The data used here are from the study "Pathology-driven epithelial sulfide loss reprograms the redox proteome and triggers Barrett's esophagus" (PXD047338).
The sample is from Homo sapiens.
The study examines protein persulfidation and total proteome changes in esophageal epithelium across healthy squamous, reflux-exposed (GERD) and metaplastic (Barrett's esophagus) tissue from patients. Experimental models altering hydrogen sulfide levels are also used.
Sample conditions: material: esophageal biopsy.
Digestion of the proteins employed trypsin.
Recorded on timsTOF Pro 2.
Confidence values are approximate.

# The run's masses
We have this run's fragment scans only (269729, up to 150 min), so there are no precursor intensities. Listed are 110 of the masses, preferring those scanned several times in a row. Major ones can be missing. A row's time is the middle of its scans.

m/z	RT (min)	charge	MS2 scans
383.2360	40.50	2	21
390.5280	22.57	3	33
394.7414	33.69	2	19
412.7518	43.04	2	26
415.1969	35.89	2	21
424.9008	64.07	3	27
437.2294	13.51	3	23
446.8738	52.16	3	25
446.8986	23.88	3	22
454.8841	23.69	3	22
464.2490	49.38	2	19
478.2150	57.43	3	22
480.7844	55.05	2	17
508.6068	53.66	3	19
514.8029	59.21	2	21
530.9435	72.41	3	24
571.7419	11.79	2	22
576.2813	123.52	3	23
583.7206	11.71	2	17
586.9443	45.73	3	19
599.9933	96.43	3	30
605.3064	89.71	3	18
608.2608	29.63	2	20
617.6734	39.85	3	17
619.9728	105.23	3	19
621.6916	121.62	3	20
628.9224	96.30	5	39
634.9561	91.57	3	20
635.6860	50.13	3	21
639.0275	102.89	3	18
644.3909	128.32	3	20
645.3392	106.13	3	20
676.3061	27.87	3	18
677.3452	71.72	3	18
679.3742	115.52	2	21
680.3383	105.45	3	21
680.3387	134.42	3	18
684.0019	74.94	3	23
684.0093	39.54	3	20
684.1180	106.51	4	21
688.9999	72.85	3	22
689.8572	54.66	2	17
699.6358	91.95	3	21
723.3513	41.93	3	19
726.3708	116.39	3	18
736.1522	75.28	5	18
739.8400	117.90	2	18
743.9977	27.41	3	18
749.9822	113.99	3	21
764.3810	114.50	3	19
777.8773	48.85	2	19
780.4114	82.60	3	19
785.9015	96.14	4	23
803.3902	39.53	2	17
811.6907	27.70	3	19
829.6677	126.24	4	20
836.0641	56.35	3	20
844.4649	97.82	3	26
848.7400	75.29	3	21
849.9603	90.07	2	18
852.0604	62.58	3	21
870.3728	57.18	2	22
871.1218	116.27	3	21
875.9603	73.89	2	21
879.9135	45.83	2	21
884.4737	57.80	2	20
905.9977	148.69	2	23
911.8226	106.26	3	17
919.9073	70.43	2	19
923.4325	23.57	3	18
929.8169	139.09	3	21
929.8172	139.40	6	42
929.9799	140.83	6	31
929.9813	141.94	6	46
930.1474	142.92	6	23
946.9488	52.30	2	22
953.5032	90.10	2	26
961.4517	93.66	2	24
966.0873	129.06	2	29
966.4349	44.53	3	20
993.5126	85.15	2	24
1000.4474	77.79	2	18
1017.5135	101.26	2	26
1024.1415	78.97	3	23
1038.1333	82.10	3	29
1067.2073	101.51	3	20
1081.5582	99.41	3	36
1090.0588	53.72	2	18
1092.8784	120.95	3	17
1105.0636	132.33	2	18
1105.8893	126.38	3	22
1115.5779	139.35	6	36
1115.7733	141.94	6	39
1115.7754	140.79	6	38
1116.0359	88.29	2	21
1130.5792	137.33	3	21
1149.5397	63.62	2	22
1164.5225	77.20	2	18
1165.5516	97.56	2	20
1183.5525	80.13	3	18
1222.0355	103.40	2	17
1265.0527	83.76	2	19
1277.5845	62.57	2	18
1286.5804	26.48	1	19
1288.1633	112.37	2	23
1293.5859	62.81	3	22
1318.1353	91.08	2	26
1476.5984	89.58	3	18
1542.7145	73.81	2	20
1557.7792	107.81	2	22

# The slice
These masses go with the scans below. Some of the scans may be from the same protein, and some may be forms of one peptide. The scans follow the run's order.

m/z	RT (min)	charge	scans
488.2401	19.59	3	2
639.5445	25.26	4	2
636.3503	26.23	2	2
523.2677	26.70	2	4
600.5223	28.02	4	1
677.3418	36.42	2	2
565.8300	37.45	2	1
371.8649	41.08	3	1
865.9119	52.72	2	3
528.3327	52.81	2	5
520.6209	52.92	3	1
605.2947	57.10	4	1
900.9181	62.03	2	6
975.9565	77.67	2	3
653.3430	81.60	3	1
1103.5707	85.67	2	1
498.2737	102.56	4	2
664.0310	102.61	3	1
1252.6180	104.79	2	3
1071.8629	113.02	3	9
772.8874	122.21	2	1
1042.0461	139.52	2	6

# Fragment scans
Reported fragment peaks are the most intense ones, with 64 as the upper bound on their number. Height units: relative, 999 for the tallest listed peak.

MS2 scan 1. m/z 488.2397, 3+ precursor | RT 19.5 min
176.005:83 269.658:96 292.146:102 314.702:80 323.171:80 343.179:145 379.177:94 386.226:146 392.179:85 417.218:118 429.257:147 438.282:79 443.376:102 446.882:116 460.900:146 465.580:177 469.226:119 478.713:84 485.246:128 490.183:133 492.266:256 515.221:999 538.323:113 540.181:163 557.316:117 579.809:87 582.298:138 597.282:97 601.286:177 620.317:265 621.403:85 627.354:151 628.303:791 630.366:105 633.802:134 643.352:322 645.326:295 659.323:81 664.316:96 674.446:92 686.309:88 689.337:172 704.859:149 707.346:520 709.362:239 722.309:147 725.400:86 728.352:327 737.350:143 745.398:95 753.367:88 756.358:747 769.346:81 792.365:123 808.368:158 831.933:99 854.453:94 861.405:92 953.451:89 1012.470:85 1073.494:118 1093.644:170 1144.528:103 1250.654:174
Possible peptides: {"GERGDLQSQAM[Oxidation]VR": "99%"}
Source protein: Collagen alpha-1(XIV) chain (COL14A1, Q05707)
Matched peaks: 343.179 = b3, 492.266 = y4, 515.221 = b5, 620.317 = y5, 628.303 = b6, 643.352 = y6-CH4SO, 689.337 = y6-H2O, 707.346 = y6, 756.358 = b7, 953.451 = b9-H2O

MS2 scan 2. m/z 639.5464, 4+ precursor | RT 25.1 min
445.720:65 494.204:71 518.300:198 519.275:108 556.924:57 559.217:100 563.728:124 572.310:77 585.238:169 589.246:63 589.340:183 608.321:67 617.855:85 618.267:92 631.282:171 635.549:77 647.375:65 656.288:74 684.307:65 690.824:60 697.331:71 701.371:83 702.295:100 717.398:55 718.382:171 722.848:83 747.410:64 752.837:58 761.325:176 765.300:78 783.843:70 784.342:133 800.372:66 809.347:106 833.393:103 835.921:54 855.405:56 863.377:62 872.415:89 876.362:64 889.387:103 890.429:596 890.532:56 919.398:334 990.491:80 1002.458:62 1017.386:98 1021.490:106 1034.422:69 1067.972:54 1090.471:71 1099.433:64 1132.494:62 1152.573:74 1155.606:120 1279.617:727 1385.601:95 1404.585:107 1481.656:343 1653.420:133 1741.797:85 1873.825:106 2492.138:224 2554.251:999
Possible peptides: {"HQGVM[Dioxidation]VGM[Oxidation]GQKDSYVGDEAQSKR": "35%"}
Source protein: Actin, cytoplasmic 2 (ACTG1, P63261) (or a close relative), if the peptide is right
Matched peaks: 445.720 = y8^2, 518.300 = y4, 572.310 = y5-NH3, 585.238 = b5, 589.340 = y5, 656.288 = b18^3, 684.307 = b6, 701.371 = y6-NH3, 702.295 = b13^2, 718.382 = y6, 783.843 = b14^2, 784.342 = b14^2+i, 872.415 = y8-H2O, 890.429 = y8, 919.398 = b17^2, 1152.573 = y10, 1385.601 = b13-H2O

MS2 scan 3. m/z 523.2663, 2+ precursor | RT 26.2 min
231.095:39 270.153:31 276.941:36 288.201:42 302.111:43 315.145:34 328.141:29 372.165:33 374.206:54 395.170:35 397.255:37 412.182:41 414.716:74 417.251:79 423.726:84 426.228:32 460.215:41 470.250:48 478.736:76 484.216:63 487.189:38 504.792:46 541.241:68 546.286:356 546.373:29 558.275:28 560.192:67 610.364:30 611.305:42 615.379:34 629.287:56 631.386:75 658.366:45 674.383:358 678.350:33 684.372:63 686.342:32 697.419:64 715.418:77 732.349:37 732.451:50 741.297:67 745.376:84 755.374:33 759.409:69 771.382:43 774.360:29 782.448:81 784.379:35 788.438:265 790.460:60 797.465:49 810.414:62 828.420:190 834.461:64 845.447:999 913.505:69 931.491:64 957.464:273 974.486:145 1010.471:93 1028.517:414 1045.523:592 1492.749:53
Possible peptides: {"AEGNKEELR": "99%"}
Source protein: Phosphopentomutase (PGM2, Q96G03)
Matched peaks: 288.201 = y2, 315.145 = b6^2, 414.716 = y7-NH3^2, 417.251 = y3, 478.736 = y8-H2O^2, 546.286 = y4, 629.287 = b6, 674.383 = y5, 741.297 = b7-NH3, 788.438 = y6, 828.420 = y7-NH3, 845.447 = y7, 957.464 = y8-NH3, 974.486 = y8, 1045.523 = p

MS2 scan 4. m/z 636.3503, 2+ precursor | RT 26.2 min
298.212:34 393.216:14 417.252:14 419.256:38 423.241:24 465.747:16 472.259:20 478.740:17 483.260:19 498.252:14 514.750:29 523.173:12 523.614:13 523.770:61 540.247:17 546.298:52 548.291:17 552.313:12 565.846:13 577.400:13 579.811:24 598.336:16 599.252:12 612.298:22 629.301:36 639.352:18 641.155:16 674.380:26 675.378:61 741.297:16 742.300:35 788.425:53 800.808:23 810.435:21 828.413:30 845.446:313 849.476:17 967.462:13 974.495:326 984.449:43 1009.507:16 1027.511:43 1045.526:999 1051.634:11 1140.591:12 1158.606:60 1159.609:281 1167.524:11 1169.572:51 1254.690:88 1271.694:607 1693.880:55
Against scan 3, the neutral mass is about 226.17 Da heavier. Recurring here: scan 3's y3, y4, y5, y6, y7 and y8.
Possible peptides: {"LIAEGNKEELR": "99%"}
Source protein: Phosphopentomutase (PGM2, Q96G03)
Matched peaks: 298.212 = b3, 417.252 = y3, 478.740 = y8-H2O^2, 514.750 = y9-NH3^2, 546.298 = y4, 579.811 = y10^2, 674.380 = y5, 788.425 = y6, 828.413 = y7-NH3, 845.446 = y7, 967.462 = b9-NH3, 974.495 = y8, 1027.511 = y9-H2O, 1045.526 = y9, 1140.591 = y10-H2O, 1158.606 = y10, 1271.694 = p

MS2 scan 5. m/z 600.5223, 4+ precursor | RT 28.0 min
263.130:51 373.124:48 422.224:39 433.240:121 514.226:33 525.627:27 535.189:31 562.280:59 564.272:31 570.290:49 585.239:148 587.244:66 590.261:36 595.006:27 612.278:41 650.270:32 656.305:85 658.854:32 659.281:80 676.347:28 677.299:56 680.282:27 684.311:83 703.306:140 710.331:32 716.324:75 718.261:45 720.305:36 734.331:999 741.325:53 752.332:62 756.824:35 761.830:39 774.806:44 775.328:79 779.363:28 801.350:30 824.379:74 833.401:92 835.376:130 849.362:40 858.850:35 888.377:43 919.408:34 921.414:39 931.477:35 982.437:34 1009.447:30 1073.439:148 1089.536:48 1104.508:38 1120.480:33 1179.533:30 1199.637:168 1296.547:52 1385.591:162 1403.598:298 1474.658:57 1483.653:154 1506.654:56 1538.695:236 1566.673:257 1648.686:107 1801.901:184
Possible peptides: {"HQGVM[Dioxidation]VGM[Oxidation]GQKDSYVGDEAQSK": "85%"}
Source protein: Actin, cytoplasmic 2 (ACTG1, P63261) (or a close relative)
Matched peaks: 433.240 = y4, 562.280 = y5, 585.239 = b5, 650.270 = b12-NH3^2, 677.299 = y6, 684.311 = b6, 716.324 = y7-H2O, 734.331 = y7, 741.325 = b7, 775.328 = b14-NH3^2, 824.379 = b15-H2O^2, 833.401 = y8, 849.362 = y16-H2O^2, 888.377 = b8, 919.408 = b17^2, 1009.447 = b10-CH4SO, 1073.439 = b10, 1385.591 = b13-H2O, 1403.598 = b13, 1566.673 = b14, 1648.686 = b15-NH3

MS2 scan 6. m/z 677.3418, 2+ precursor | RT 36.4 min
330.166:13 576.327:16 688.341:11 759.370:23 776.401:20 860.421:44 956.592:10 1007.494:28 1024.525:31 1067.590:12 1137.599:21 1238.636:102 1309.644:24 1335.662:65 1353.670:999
Possible peptides: {"DTLFTAESGTRR": "90%"}
Source protein: Collagen alpha-1(XIV) chain (COL14A1, Q05707)
Matched peaks: 330.166 = b3, 576.327 = y5, 688.341 = y6-NH3, 759.370 = y7-NH3, 776.401 = y7, 860.421 = y8-NH3, 1007.494 = y9-NH3, 1024.525 = y9, 1137.599 = y10, 1238.636 = y11, 1353.670 = p

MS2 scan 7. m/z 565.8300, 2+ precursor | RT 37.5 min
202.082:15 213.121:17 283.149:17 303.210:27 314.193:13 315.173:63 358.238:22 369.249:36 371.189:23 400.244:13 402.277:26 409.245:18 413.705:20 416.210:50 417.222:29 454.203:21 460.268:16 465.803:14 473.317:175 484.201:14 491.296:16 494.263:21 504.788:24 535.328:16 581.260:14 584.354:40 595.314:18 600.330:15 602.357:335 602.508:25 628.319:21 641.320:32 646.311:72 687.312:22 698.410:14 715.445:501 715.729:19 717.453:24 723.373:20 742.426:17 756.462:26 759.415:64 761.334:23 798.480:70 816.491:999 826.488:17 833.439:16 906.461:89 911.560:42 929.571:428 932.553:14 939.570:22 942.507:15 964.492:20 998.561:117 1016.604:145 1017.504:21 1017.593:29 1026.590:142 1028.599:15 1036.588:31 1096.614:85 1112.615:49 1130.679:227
Possible peptides: {"NSLTLEAVKR": "99%"}
Source protein: Phosphopentomutase (PGM2, Q96G03)
Matched peaks: 202.082 = b2, 303.210 = y2, 402.277 = y3, 416.210 = b4, 473.317 = y4, 584.354 = y5-H2O, 602.357 = y5, 641.320 = b6-NH3, 698.410 = y6-NH3, 715.445 = y6, 798.480 = y7-H2O, 816.491 = y7, 911.560 = y8-H2O, 929.571 = y8, 1016.604 = y9

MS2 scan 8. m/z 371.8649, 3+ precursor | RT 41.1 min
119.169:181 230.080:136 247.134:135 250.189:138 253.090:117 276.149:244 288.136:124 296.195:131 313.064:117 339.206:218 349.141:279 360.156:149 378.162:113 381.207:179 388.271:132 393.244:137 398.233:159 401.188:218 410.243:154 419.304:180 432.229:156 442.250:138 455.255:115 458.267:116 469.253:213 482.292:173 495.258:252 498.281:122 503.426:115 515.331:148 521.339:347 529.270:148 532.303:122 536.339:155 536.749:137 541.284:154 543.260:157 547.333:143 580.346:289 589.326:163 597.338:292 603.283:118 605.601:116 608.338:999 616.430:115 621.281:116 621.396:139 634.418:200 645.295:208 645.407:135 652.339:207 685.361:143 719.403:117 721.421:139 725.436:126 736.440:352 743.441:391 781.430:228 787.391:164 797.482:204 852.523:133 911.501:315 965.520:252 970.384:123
Possible peptides: {"TEFKLNAYK": "90%"}
Source protein: Collagen alpha-1(XIV) chain (COL14A1, Q05707)
Matched peaks: 360.156 = b3-H2O, 378.162 = b3, 381.207 = y3, 442.250 = y7^2, 495.258 = y4, 608.338 = y5, 719.403 = y6-NH3, 736.440 = y6, 787.391 = b7-NH3

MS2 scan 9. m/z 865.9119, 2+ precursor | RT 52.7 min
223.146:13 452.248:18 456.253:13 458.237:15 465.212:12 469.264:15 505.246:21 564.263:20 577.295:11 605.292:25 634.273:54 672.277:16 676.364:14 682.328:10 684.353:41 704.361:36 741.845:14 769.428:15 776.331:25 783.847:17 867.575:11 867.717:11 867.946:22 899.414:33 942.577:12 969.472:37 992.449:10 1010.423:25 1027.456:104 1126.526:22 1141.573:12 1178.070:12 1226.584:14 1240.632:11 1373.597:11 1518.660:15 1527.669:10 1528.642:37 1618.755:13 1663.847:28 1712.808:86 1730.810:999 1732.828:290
Possible peptides: {"FTDGALVQHQEWDGK": "99%"}
Source protein: Fatty acid-binding protein 5 (FABP5, Q01469) (or a close relative)
Matched peaks: 505.246 = y4, 577.295 = a6, 605.292 = b6, 634.273 = y5, 676.364 = a7, 704.361 = b7, 741.845 = y13^2, 783.847 = b14-H2O^2, 899.414 = y7, 969.472 = b9, 1010.423 = y8-NH3, 1027.456 = y8, 1126.526 = y9, 1226.584 = b11, 1527.669 = b13, 1730.810 = p

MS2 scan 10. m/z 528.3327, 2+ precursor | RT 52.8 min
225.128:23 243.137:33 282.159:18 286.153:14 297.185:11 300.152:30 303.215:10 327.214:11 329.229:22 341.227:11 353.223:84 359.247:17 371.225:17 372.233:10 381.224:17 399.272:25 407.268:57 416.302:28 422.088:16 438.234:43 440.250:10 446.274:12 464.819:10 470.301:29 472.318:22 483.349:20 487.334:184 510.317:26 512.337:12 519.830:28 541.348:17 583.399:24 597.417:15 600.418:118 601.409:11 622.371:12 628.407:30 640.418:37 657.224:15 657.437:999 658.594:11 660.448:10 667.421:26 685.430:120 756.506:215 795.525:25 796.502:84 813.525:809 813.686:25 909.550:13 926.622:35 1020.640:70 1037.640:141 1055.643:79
Possible peptides: {"ELGVGIALRK": "99%"}
Source protein: Fatty acid-binding protein 5 (FABP5, Q01469)
Matched peaks: 243.137 = b2, 300.152 = b3, 303.215 = y2, 329.229 = y6^2, 341.227 = ALR internal, 399.272 = y3-NH3, 407.268 = y8^2, 416.302 = y3, 438.234 = b5-H2O, 446.274 = b9-H2O^2, 470.301 = y4-NH3, 487.334 = y4, 583.399 = y5-NH3, 600.418 = y5, 640.418 = y6-NH3, 657.437 = y6, 756.506 = y7, 796.502 = y8-NH3, 813.525 = y8, 909.550 = b9, 926.622 = y9

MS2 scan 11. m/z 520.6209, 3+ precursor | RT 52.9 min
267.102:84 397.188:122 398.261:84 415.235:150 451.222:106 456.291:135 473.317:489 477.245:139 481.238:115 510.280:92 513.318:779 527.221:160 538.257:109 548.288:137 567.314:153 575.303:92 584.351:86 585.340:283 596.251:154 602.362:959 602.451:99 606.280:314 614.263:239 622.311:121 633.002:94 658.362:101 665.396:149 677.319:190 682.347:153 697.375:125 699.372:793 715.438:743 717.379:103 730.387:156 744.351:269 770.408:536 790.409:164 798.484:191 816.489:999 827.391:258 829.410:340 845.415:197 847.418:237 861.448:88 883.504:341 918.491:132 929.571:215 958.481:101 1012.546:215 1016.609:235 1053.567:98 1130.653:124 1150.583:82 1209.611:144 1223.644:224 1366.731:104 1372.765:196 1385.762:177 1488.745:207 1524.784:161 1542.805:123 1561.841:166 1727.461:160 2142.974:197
Relative to scan 7, this peptide measures about 429.20 Da heavier. Recurring here: scan 7's y4, y5, y6, y7, y8 and y9. Moved by the same mass: that scan's b4 to 845.415 (b7 here).
Possible peptides: {"WDKNSLTLEAVKR": "99%"}
Source protein: Phosphopentomutase (PGM2, Q96G03)
Matched peaks: 456.291 = y4-NH3, 473.317 = y4, 527.221 = b4-NH3, 584.351 = y5-H2O, 585.340 = y5-NH3, 602.362 = y5, 614.263 = b5-NH3, 715.438 = y6, 798.484 = y7-H2O, 816.489 = y7, 827.391 = b7-H2O, 845.415 = b7, 929.571 = y8, 958.481 = b8, 1016.609 = y9, 1130.653 = y10, 1385.762 = b12
Further peaks fit a co-eluting peptide: APLEHELAGEPQLR [z=3] - 677.319 = b6, 699.372 = y6, 770.408 = y7, 790.409 = b7, 861.448 = b8, 1012.546 = y9

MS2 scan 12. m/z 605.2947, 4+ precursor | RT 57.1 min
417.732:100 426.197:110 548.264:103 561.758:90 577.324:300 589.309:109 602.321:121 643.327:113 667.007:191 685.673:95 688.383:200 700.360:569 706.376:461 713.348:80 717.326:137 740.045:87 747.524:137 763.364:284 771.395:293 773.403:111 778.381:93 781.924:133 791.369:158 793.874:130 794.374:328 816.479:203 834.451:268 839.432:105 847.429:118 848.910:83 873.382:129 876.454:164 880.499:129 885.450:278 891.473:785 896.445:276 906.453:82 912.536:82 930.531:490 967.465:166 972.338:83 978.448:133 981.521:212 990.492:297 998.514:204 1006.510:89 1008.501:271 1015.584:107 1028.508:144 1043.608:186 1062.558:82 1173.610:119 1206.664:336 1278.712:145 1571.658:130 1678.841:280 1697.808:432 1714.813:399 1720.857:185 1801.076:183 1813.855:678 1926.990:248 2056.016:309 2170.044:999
Possible peptides: {"FTDGALVQHQEWDGKESTITR": "99%"}
Source protein: Fatty acid-binding protein 5 (FABP5, Q01469) (or a close relative)
Matched peaks: 417.732 = y7^2, 577.324 = y5, 685.673 = y18^3, 706.376 = y6, 793.874 = y13^2, 834.451 = y7, 848.910 = y14-H2O^2, 891.473 = y8, 990.492 = y17-H2O^2, 1006.510 = y9, 1697.808 = y14-NH3, 1714.813 = y14, 1813.855 = y15, 1926.990 = y16, 2170.044 = y19

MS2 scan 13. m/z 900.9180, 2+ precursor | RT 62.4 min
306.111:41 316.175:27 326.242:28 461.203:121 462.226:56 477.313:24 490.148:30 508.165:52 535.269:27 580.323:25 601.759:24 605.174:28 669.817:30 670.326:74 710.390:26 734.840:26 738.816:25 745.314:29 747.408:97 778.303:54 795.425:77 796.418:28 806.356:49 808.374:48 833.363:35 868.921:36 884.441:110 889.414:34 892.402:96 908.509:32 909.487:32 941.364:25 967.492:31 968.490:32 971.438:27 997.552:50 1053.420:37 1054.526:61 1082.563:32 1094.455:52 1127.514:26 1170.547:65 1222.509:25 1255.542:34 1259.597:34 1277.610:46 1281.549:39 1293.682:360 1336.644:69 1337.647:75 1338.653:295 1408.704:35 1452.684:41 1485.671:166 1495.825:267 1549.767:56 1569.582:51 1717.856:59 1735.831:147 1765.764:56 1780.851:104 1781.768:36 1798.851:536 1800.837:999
Possible peptides: {"M[Oxidation]SASDPNSSIFLTDTAK": "90%"}
Source protein: Tryptophan--tRNA ligase, cytoplasmic (WARS1, P23381)
Matched peaks: 306.111 = b3, 508.165 = b5, 535.269 = y5, 795.425 = y7, 868.921 = p-CH4SO^2, 892.402 = p-NH3^2, 908.509 = y8, 1082.563 = y10, 1293.682 = y12, 1408.704 = y13, 1549.767 = y15-NH3, 1800.837 = p
Further peaks fit a co-eluting peptide: LAEM[Oxidation]PADSGYPAYLGAR [z=2] - 461.203 = b4, 967.492 = y9, 1054.526 = y10, 1337.647 = y13

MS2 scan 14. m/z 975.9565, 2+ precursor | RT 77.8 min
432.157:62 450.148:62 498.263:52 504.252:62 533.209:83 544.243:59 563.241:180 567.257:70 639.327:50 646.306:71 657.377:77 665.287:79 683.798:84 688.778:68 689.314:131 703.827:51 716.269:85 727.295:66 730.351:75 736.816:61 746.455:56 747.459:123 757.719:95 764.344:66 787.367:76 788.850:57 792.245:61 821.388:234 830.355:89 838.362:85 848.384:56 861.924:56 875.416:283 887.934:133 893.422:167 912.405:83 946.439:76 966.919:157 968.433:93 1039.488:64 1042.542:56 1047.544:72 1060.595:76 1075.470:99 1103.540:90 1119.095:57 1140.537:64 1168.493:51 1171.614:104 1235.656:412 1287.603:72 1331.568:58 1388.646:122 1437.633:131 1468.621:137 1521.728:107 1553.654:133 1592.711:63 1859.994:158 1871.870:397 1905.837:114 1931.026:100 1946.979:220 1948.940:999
Possible peptides: {"SSQM[Oxidation]ITFTFANGGVATM[Oxidation]R": "90%"}
Source protein: Phosphopentomutase (PGM2, Q96G03)
Matched peaks: 563.241 = b5, 821.388 = y8, 912.405 = b8, 1039.488 = y10, 1140.537 = y11, 1287.603 = y12, 1388.646 = y13

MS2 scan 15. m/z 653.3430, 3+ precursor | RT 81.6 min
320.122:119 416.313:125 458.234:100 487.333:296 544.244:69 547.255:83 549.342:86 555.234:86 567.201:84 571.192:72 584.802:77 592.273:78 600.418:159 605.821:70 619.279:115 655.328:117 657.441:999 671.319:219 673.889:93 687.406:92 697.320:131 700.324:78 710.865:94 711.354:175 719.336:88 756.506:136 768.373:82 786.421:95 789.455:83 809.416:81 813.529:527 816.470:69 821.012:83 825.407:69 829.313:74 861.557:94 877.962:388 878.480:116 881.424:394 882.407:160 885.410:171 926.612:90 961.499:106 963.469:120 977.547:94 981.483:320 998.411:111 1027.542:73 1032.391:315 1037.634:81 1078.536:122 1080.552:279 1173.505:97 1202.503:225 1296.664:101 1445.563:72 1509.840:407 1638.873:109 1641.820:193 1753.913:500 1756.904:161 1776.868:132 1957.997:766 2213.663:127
Against scan 10, the neutral mass is about 902.36 Da heavier. Recurring here: scan 10's y4, y5, y6, y7, y8 and y9. Moved by the same mass: scan 10's b3 to 1202.503 (b10 here).
Possible peptides: {"GFDEYM[Dioxidation]KELGVGIALRK": "90%"}
Source protein: Fatty acid-binding protein 5 (FABP5, Q01469)
Matched peaks: 320.122 = b3, 487.333 = y4, 600.418 = y5, 657.441 = y6, 673.889 = y12^2, 756.506 = y7, 813.529 = y8, 926.612 = y9, 1032.391 = b8, 1037.634 = y10-H2O, 1202.503 = b10, 1509.840 = y13, 1638.873 = y14, 1753.913 = y15, 1957.997 = p

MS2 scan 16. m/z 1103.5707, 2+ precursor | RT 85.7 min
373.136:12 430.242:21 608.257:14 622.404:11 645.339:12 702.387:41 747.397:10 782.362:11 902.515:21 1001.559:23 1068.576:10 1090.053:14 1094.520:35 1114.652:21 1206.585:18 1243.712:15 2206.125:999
Possible peptides: {"AIGVADADYSELVSIGSKPSAR": "90%"}
Source protein: Collagen alpha-1(XIV) chain (COL14A1, Q05707)
Matched peaks: 430.242 = y4, 702.387 = y7, 747.397 = y14^2, 902.515 = y9, 1001.559 = y10, 1114.652 = y11, 1243.712 = y12, 2206.125 = p

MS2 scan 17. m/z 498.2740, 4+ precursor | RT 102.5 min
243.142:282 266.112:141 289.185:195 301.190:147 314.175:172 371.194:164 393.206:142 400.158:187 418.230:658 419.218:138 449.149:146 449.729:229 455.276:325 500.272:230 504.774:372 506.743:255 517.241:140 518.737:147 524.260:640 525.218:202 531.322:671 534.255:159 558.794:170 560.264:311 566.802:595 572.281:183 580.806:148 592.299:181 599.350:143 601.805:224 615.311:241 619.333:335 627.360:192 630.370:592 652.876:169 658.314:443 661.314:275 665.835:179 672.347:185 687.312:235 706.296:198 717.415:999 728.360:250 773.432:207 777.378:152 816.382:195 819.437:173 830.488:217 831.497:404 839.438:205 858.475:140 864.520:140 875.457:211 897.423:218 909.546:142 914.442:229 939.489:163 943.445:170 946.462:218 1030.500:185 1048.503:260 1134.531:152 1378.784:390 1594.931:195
Possible peptides: {"EKEFGDKVNLLSVLEAAK": "99%"}
Source protein: Peroxiredoxin-like 2A (PRXL2A, Q9BRX8)
Matched peaks: 289.185 = y3, 418.230 = y4, 524.260 = b9^2, 531.322 = y5, 534.255 = b4, 572.281 = b10-NH3^2, 580.806 = b10^2, 630.370 = y6, 672.347 = b12-NH3^2, 706.296 = b6, 717.415 = y7, 816.382 = b7-H2O, 830.488 = y8, 858.475 = y16-NH3^2, 1030.500 = b9-NH3

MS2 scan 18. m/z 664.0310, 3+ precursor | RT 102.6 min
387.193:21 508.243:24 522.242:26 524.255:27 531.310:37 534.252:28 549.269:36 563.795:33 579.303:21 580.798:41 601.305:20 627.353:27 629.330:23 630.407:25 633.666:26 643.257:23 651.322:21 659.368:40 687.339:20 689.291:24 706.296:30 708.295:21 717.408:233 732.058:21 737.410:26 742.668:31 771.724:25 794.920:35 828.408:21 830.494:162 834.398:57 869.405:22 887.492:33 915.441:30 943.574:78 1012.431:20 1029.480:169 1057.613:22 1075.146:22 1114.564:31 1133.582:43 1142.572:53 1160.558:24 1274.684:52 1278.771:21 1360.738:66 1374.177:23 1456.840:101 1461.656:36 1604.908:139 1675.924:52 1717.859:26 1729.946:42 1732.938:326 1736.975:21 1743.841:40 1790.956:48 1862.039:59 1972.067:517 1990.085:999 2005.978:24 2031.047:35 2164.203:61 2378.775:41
The same neutral mass as scan 17, in a different charge state and at about the same time. The peaks in common include that scan's b4, b6, b9^2, b10^2, y5, y7 and y8.
Possible peptides: {"EKEFGDKVNLLSVLEAAK": "99%"}
Source protein: Peroxiredoxin-like 2A (PRXL2A, Q9BRX8)
Matched peaks: 524.255 = b9^2, 531.310 = y5, 534.252 = b4, 580.798 = b10^2, 706.296 = b6, 717.408 = y7, 830.494 = y8, 834.398 = b7, 915.441 = b8-H2O, 943.574 = y9, 1057.613 = y10, 1142.572 = b10-H2O, 1456.840 = y14, 1732.938 = y16

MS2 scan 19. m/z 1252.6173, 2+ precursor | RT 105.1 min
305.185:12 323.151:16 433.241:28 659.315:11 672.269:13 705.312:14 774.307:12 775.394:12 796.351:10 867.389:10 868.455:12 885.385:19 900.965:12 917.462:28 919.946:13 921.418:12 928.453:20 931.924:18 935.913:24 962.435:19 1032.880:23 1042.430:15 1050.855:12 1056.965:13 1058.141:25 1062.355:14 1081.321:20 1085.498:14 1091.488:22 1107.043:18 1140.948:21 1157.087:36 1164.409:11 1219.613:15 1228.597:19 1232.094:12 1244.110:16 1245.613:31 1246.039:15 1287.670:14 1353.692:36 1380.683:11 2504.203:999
Possible peptides: {"QFIDSNPNQPLVILEM[Oxidation]ESGASAK": "60%"}
Source protein: Alanine--tRNA ligase, cytoplasmic (AARS1, P49588), if the peptide is right
Matched peaks: 305.185 = y3, 433.241 = y5, 705.312 = b6, 796.351 = y8, 1244.110 = p-NH3^2, 1353.692 = b12

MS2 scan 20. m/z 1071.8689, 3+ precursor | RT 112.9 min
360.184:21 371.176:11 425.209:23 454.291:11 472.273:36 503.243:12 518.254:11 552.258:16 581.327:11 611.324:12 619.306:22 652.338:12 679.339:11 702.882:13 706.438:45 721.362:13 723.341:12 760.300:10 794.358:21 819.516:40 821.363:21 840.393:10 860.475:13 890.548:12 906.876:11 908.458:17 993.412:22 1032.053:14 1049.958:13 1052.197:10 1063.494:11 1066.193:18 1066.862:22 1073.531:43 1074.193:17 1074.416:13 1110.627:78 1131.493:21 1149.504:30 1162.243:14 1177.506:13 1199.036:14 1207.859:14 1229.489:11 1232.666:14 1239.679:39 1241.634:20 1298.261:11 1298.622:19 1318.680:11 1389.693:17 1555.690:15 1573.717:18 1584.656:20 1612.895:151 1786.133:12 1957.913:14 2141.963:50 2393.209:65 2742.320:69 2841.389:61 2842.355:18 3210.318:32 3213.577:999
Possible peptides: unidentified

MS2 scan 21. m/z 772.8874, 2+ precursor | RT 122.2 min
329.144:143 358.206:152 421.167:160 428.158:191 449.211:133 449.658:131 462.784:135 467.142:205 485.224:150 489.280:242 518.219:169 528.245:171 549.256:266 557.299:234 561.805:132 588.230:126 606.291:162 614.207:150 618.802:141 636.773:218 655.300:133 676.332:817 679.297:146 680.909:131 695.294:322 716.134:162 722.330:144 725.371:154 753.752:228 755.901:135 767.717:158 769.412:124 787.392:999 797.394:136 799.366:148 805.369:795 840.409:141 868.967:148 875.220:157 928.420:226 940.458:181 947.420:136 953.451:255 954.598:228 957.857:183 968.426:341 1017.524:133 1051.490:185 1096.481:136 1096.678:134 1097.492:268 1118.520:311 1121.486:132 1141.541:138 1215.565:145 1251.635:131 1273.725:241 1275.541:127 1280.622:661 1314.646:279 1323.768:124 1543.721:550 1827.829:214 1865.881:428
Possible peptides: {"NLM[Oxidation]SLTEYQIAVF": "45%"}
Source protein: Collagen alpha-1(XIV) chain (COL14A1, Q05707), if the peptide is right
Matched peaks: 421.167 = EYQ internal, 676.332 = b6, 805.369 = b7, 953.451 = y8-NH3, 968.426 = b8, 1096.481 = b9, 1280.622 = b11

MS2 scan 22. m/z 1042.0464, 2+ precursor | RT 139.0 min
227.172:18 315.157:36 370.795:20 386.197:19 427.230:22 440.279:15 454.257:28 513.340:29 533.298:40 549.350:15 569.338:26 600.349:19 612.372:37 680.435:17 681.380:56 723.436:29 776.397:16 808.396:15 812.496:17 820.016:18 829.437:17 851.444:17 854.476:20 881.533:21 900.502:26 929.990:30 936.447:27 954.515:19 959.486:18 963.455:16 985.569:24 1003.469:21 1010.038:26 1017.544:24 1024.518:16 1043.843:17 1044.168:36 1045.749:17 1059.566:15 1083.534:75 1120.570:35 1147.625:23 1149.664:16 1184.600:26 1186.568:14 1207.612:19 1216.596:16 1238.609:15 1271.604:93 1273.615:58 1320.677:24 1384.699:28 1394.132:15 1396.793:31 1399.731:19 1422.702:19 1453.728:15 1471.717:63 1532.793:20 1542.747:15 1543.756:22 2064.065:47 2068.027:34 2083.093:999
Possible peptides: {"IGGSILASLSTFQQM[Oxidation]WISK": "95%"}
Source protein: Actin, cytoplasmic 2 (ACTG1, P63261) (or a close relative)
Matched peaks: 533.298 = y4, 612.372 = b7, 681.380 = b8-H2O, 808.396 = y6, 812.496 = b9, 936.447 = y7, 1010.038 = p-CH4SO^2, 1083.534 = y8, 1120.570 = y9-CH4SO, 1147.625 = b12, 1184.600 = y9, 1207.612 = y10-CH4SO, 1271.604 = y10, 1384.699 = y11, 1453.728 = y12-H2O, 1471.717 = y12, 1532.793 = b15-H2O, 1542.747 = y13, 1543.756 = y13+i, 2083.093 = p

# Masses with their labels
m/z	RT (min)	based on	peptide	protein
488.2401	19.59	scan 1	GERGDLQSQAM[Oxidation]VR	COL14A1
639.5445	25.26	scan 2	HQGVM[Dioxidation]VGM[Oxidation]GQKDSYVGDEAQSKR (only a guess)	ACTG1 (or a close relative), if the peptide is right
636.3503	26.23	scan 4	LIAEGNKEELR	PGM2
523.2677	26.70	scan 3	AEGNKEELR	PGM2
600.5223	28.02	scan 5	HQGVM[Dioxidation]VGM[Oxidation]GQKDSYVGDEAQSK	ACTG1 (or a close relative)
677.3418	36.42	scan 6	DTLFTAESGTRR	COL14A1
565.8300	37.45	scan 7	NSLTLEAVKR	PGM2
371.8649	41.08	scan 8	TEFKLNAYK	COL14A1
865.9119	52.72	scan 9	FTDGALVQHQEWDGK	FABP5 (or a close relative)
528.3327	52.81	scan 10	ELGVGIALRK	FABP5
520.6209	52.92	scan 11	WDKNSLTLEAVKR	PGM2
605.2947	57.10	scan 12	FTDGALVQHQEWDGKESTITR	FABP5 (or a close relative)
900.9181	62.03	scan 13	M[Oxidation]SASDPNSSIFLTDTAK	WARS1
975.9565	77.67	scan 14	SSQM[Oxidation]ITFTFANGGVATM[Oxidation]R	PGM2
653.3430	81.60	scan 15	GFDEYM[Dioxidation]KELGVGIALRK	FABP5
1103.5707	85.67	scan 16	AIGVADADYSELVSIGSKPSAR	COL14A1
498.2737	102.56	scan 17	EKEFGDKVNLLSVLEAAK	PRXL2A
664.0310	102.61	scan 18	EKEFGDKVNLLSVLEAAK	PRXL2A
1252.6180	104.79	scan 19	QFIDSNPNQPLVILEM[Oxidation]ESGASAK (uncertain)	AARS1, if the peptide is right
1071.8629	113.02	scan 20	unknown	-
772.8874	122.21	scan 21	NLM[Oxidation]SLTEYQIAVF (only a guess)	COL14A1, if the peptide is right
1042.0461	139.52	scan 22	IGGSILASLSTFQQM[Oxidation]WISK	ACTG1 (or a close relative)

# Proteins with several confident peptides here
- Scans 1, 6, 8 and 16: 4 peptides of Collagen alpha-1(XIV) chain (COL14A1, Q05707). These scans cover residues 1083-1091, 1121-1132, 1166-1187 and 1605-1617 of its 1796 residues. Scan 21 may belong here too.
- Scans 3, 4, 7, 11 and 14: 5 peptides of Phosphopentomutase (PGM2, Q96G03). These scans cover residues 25-48 and 541-558 of its 612 residues.
- Scans 5 and 22: 2 peptides of Actin, cytoplasmic 2 (ACTG1, P63261). These scans cover residues 40-61 and 341-359 of its 375 residues. Each could also come from a close relative. Scan 2 may belong here too.
- Scans 9, 10, 12 and 15: 4 peptides of Fatty acid-binding protein 5 (FABP5, Q01469). These scans cover residues 18-34 and 89-109 of its 135 residues. 2 of the peptides could also come from a close relative.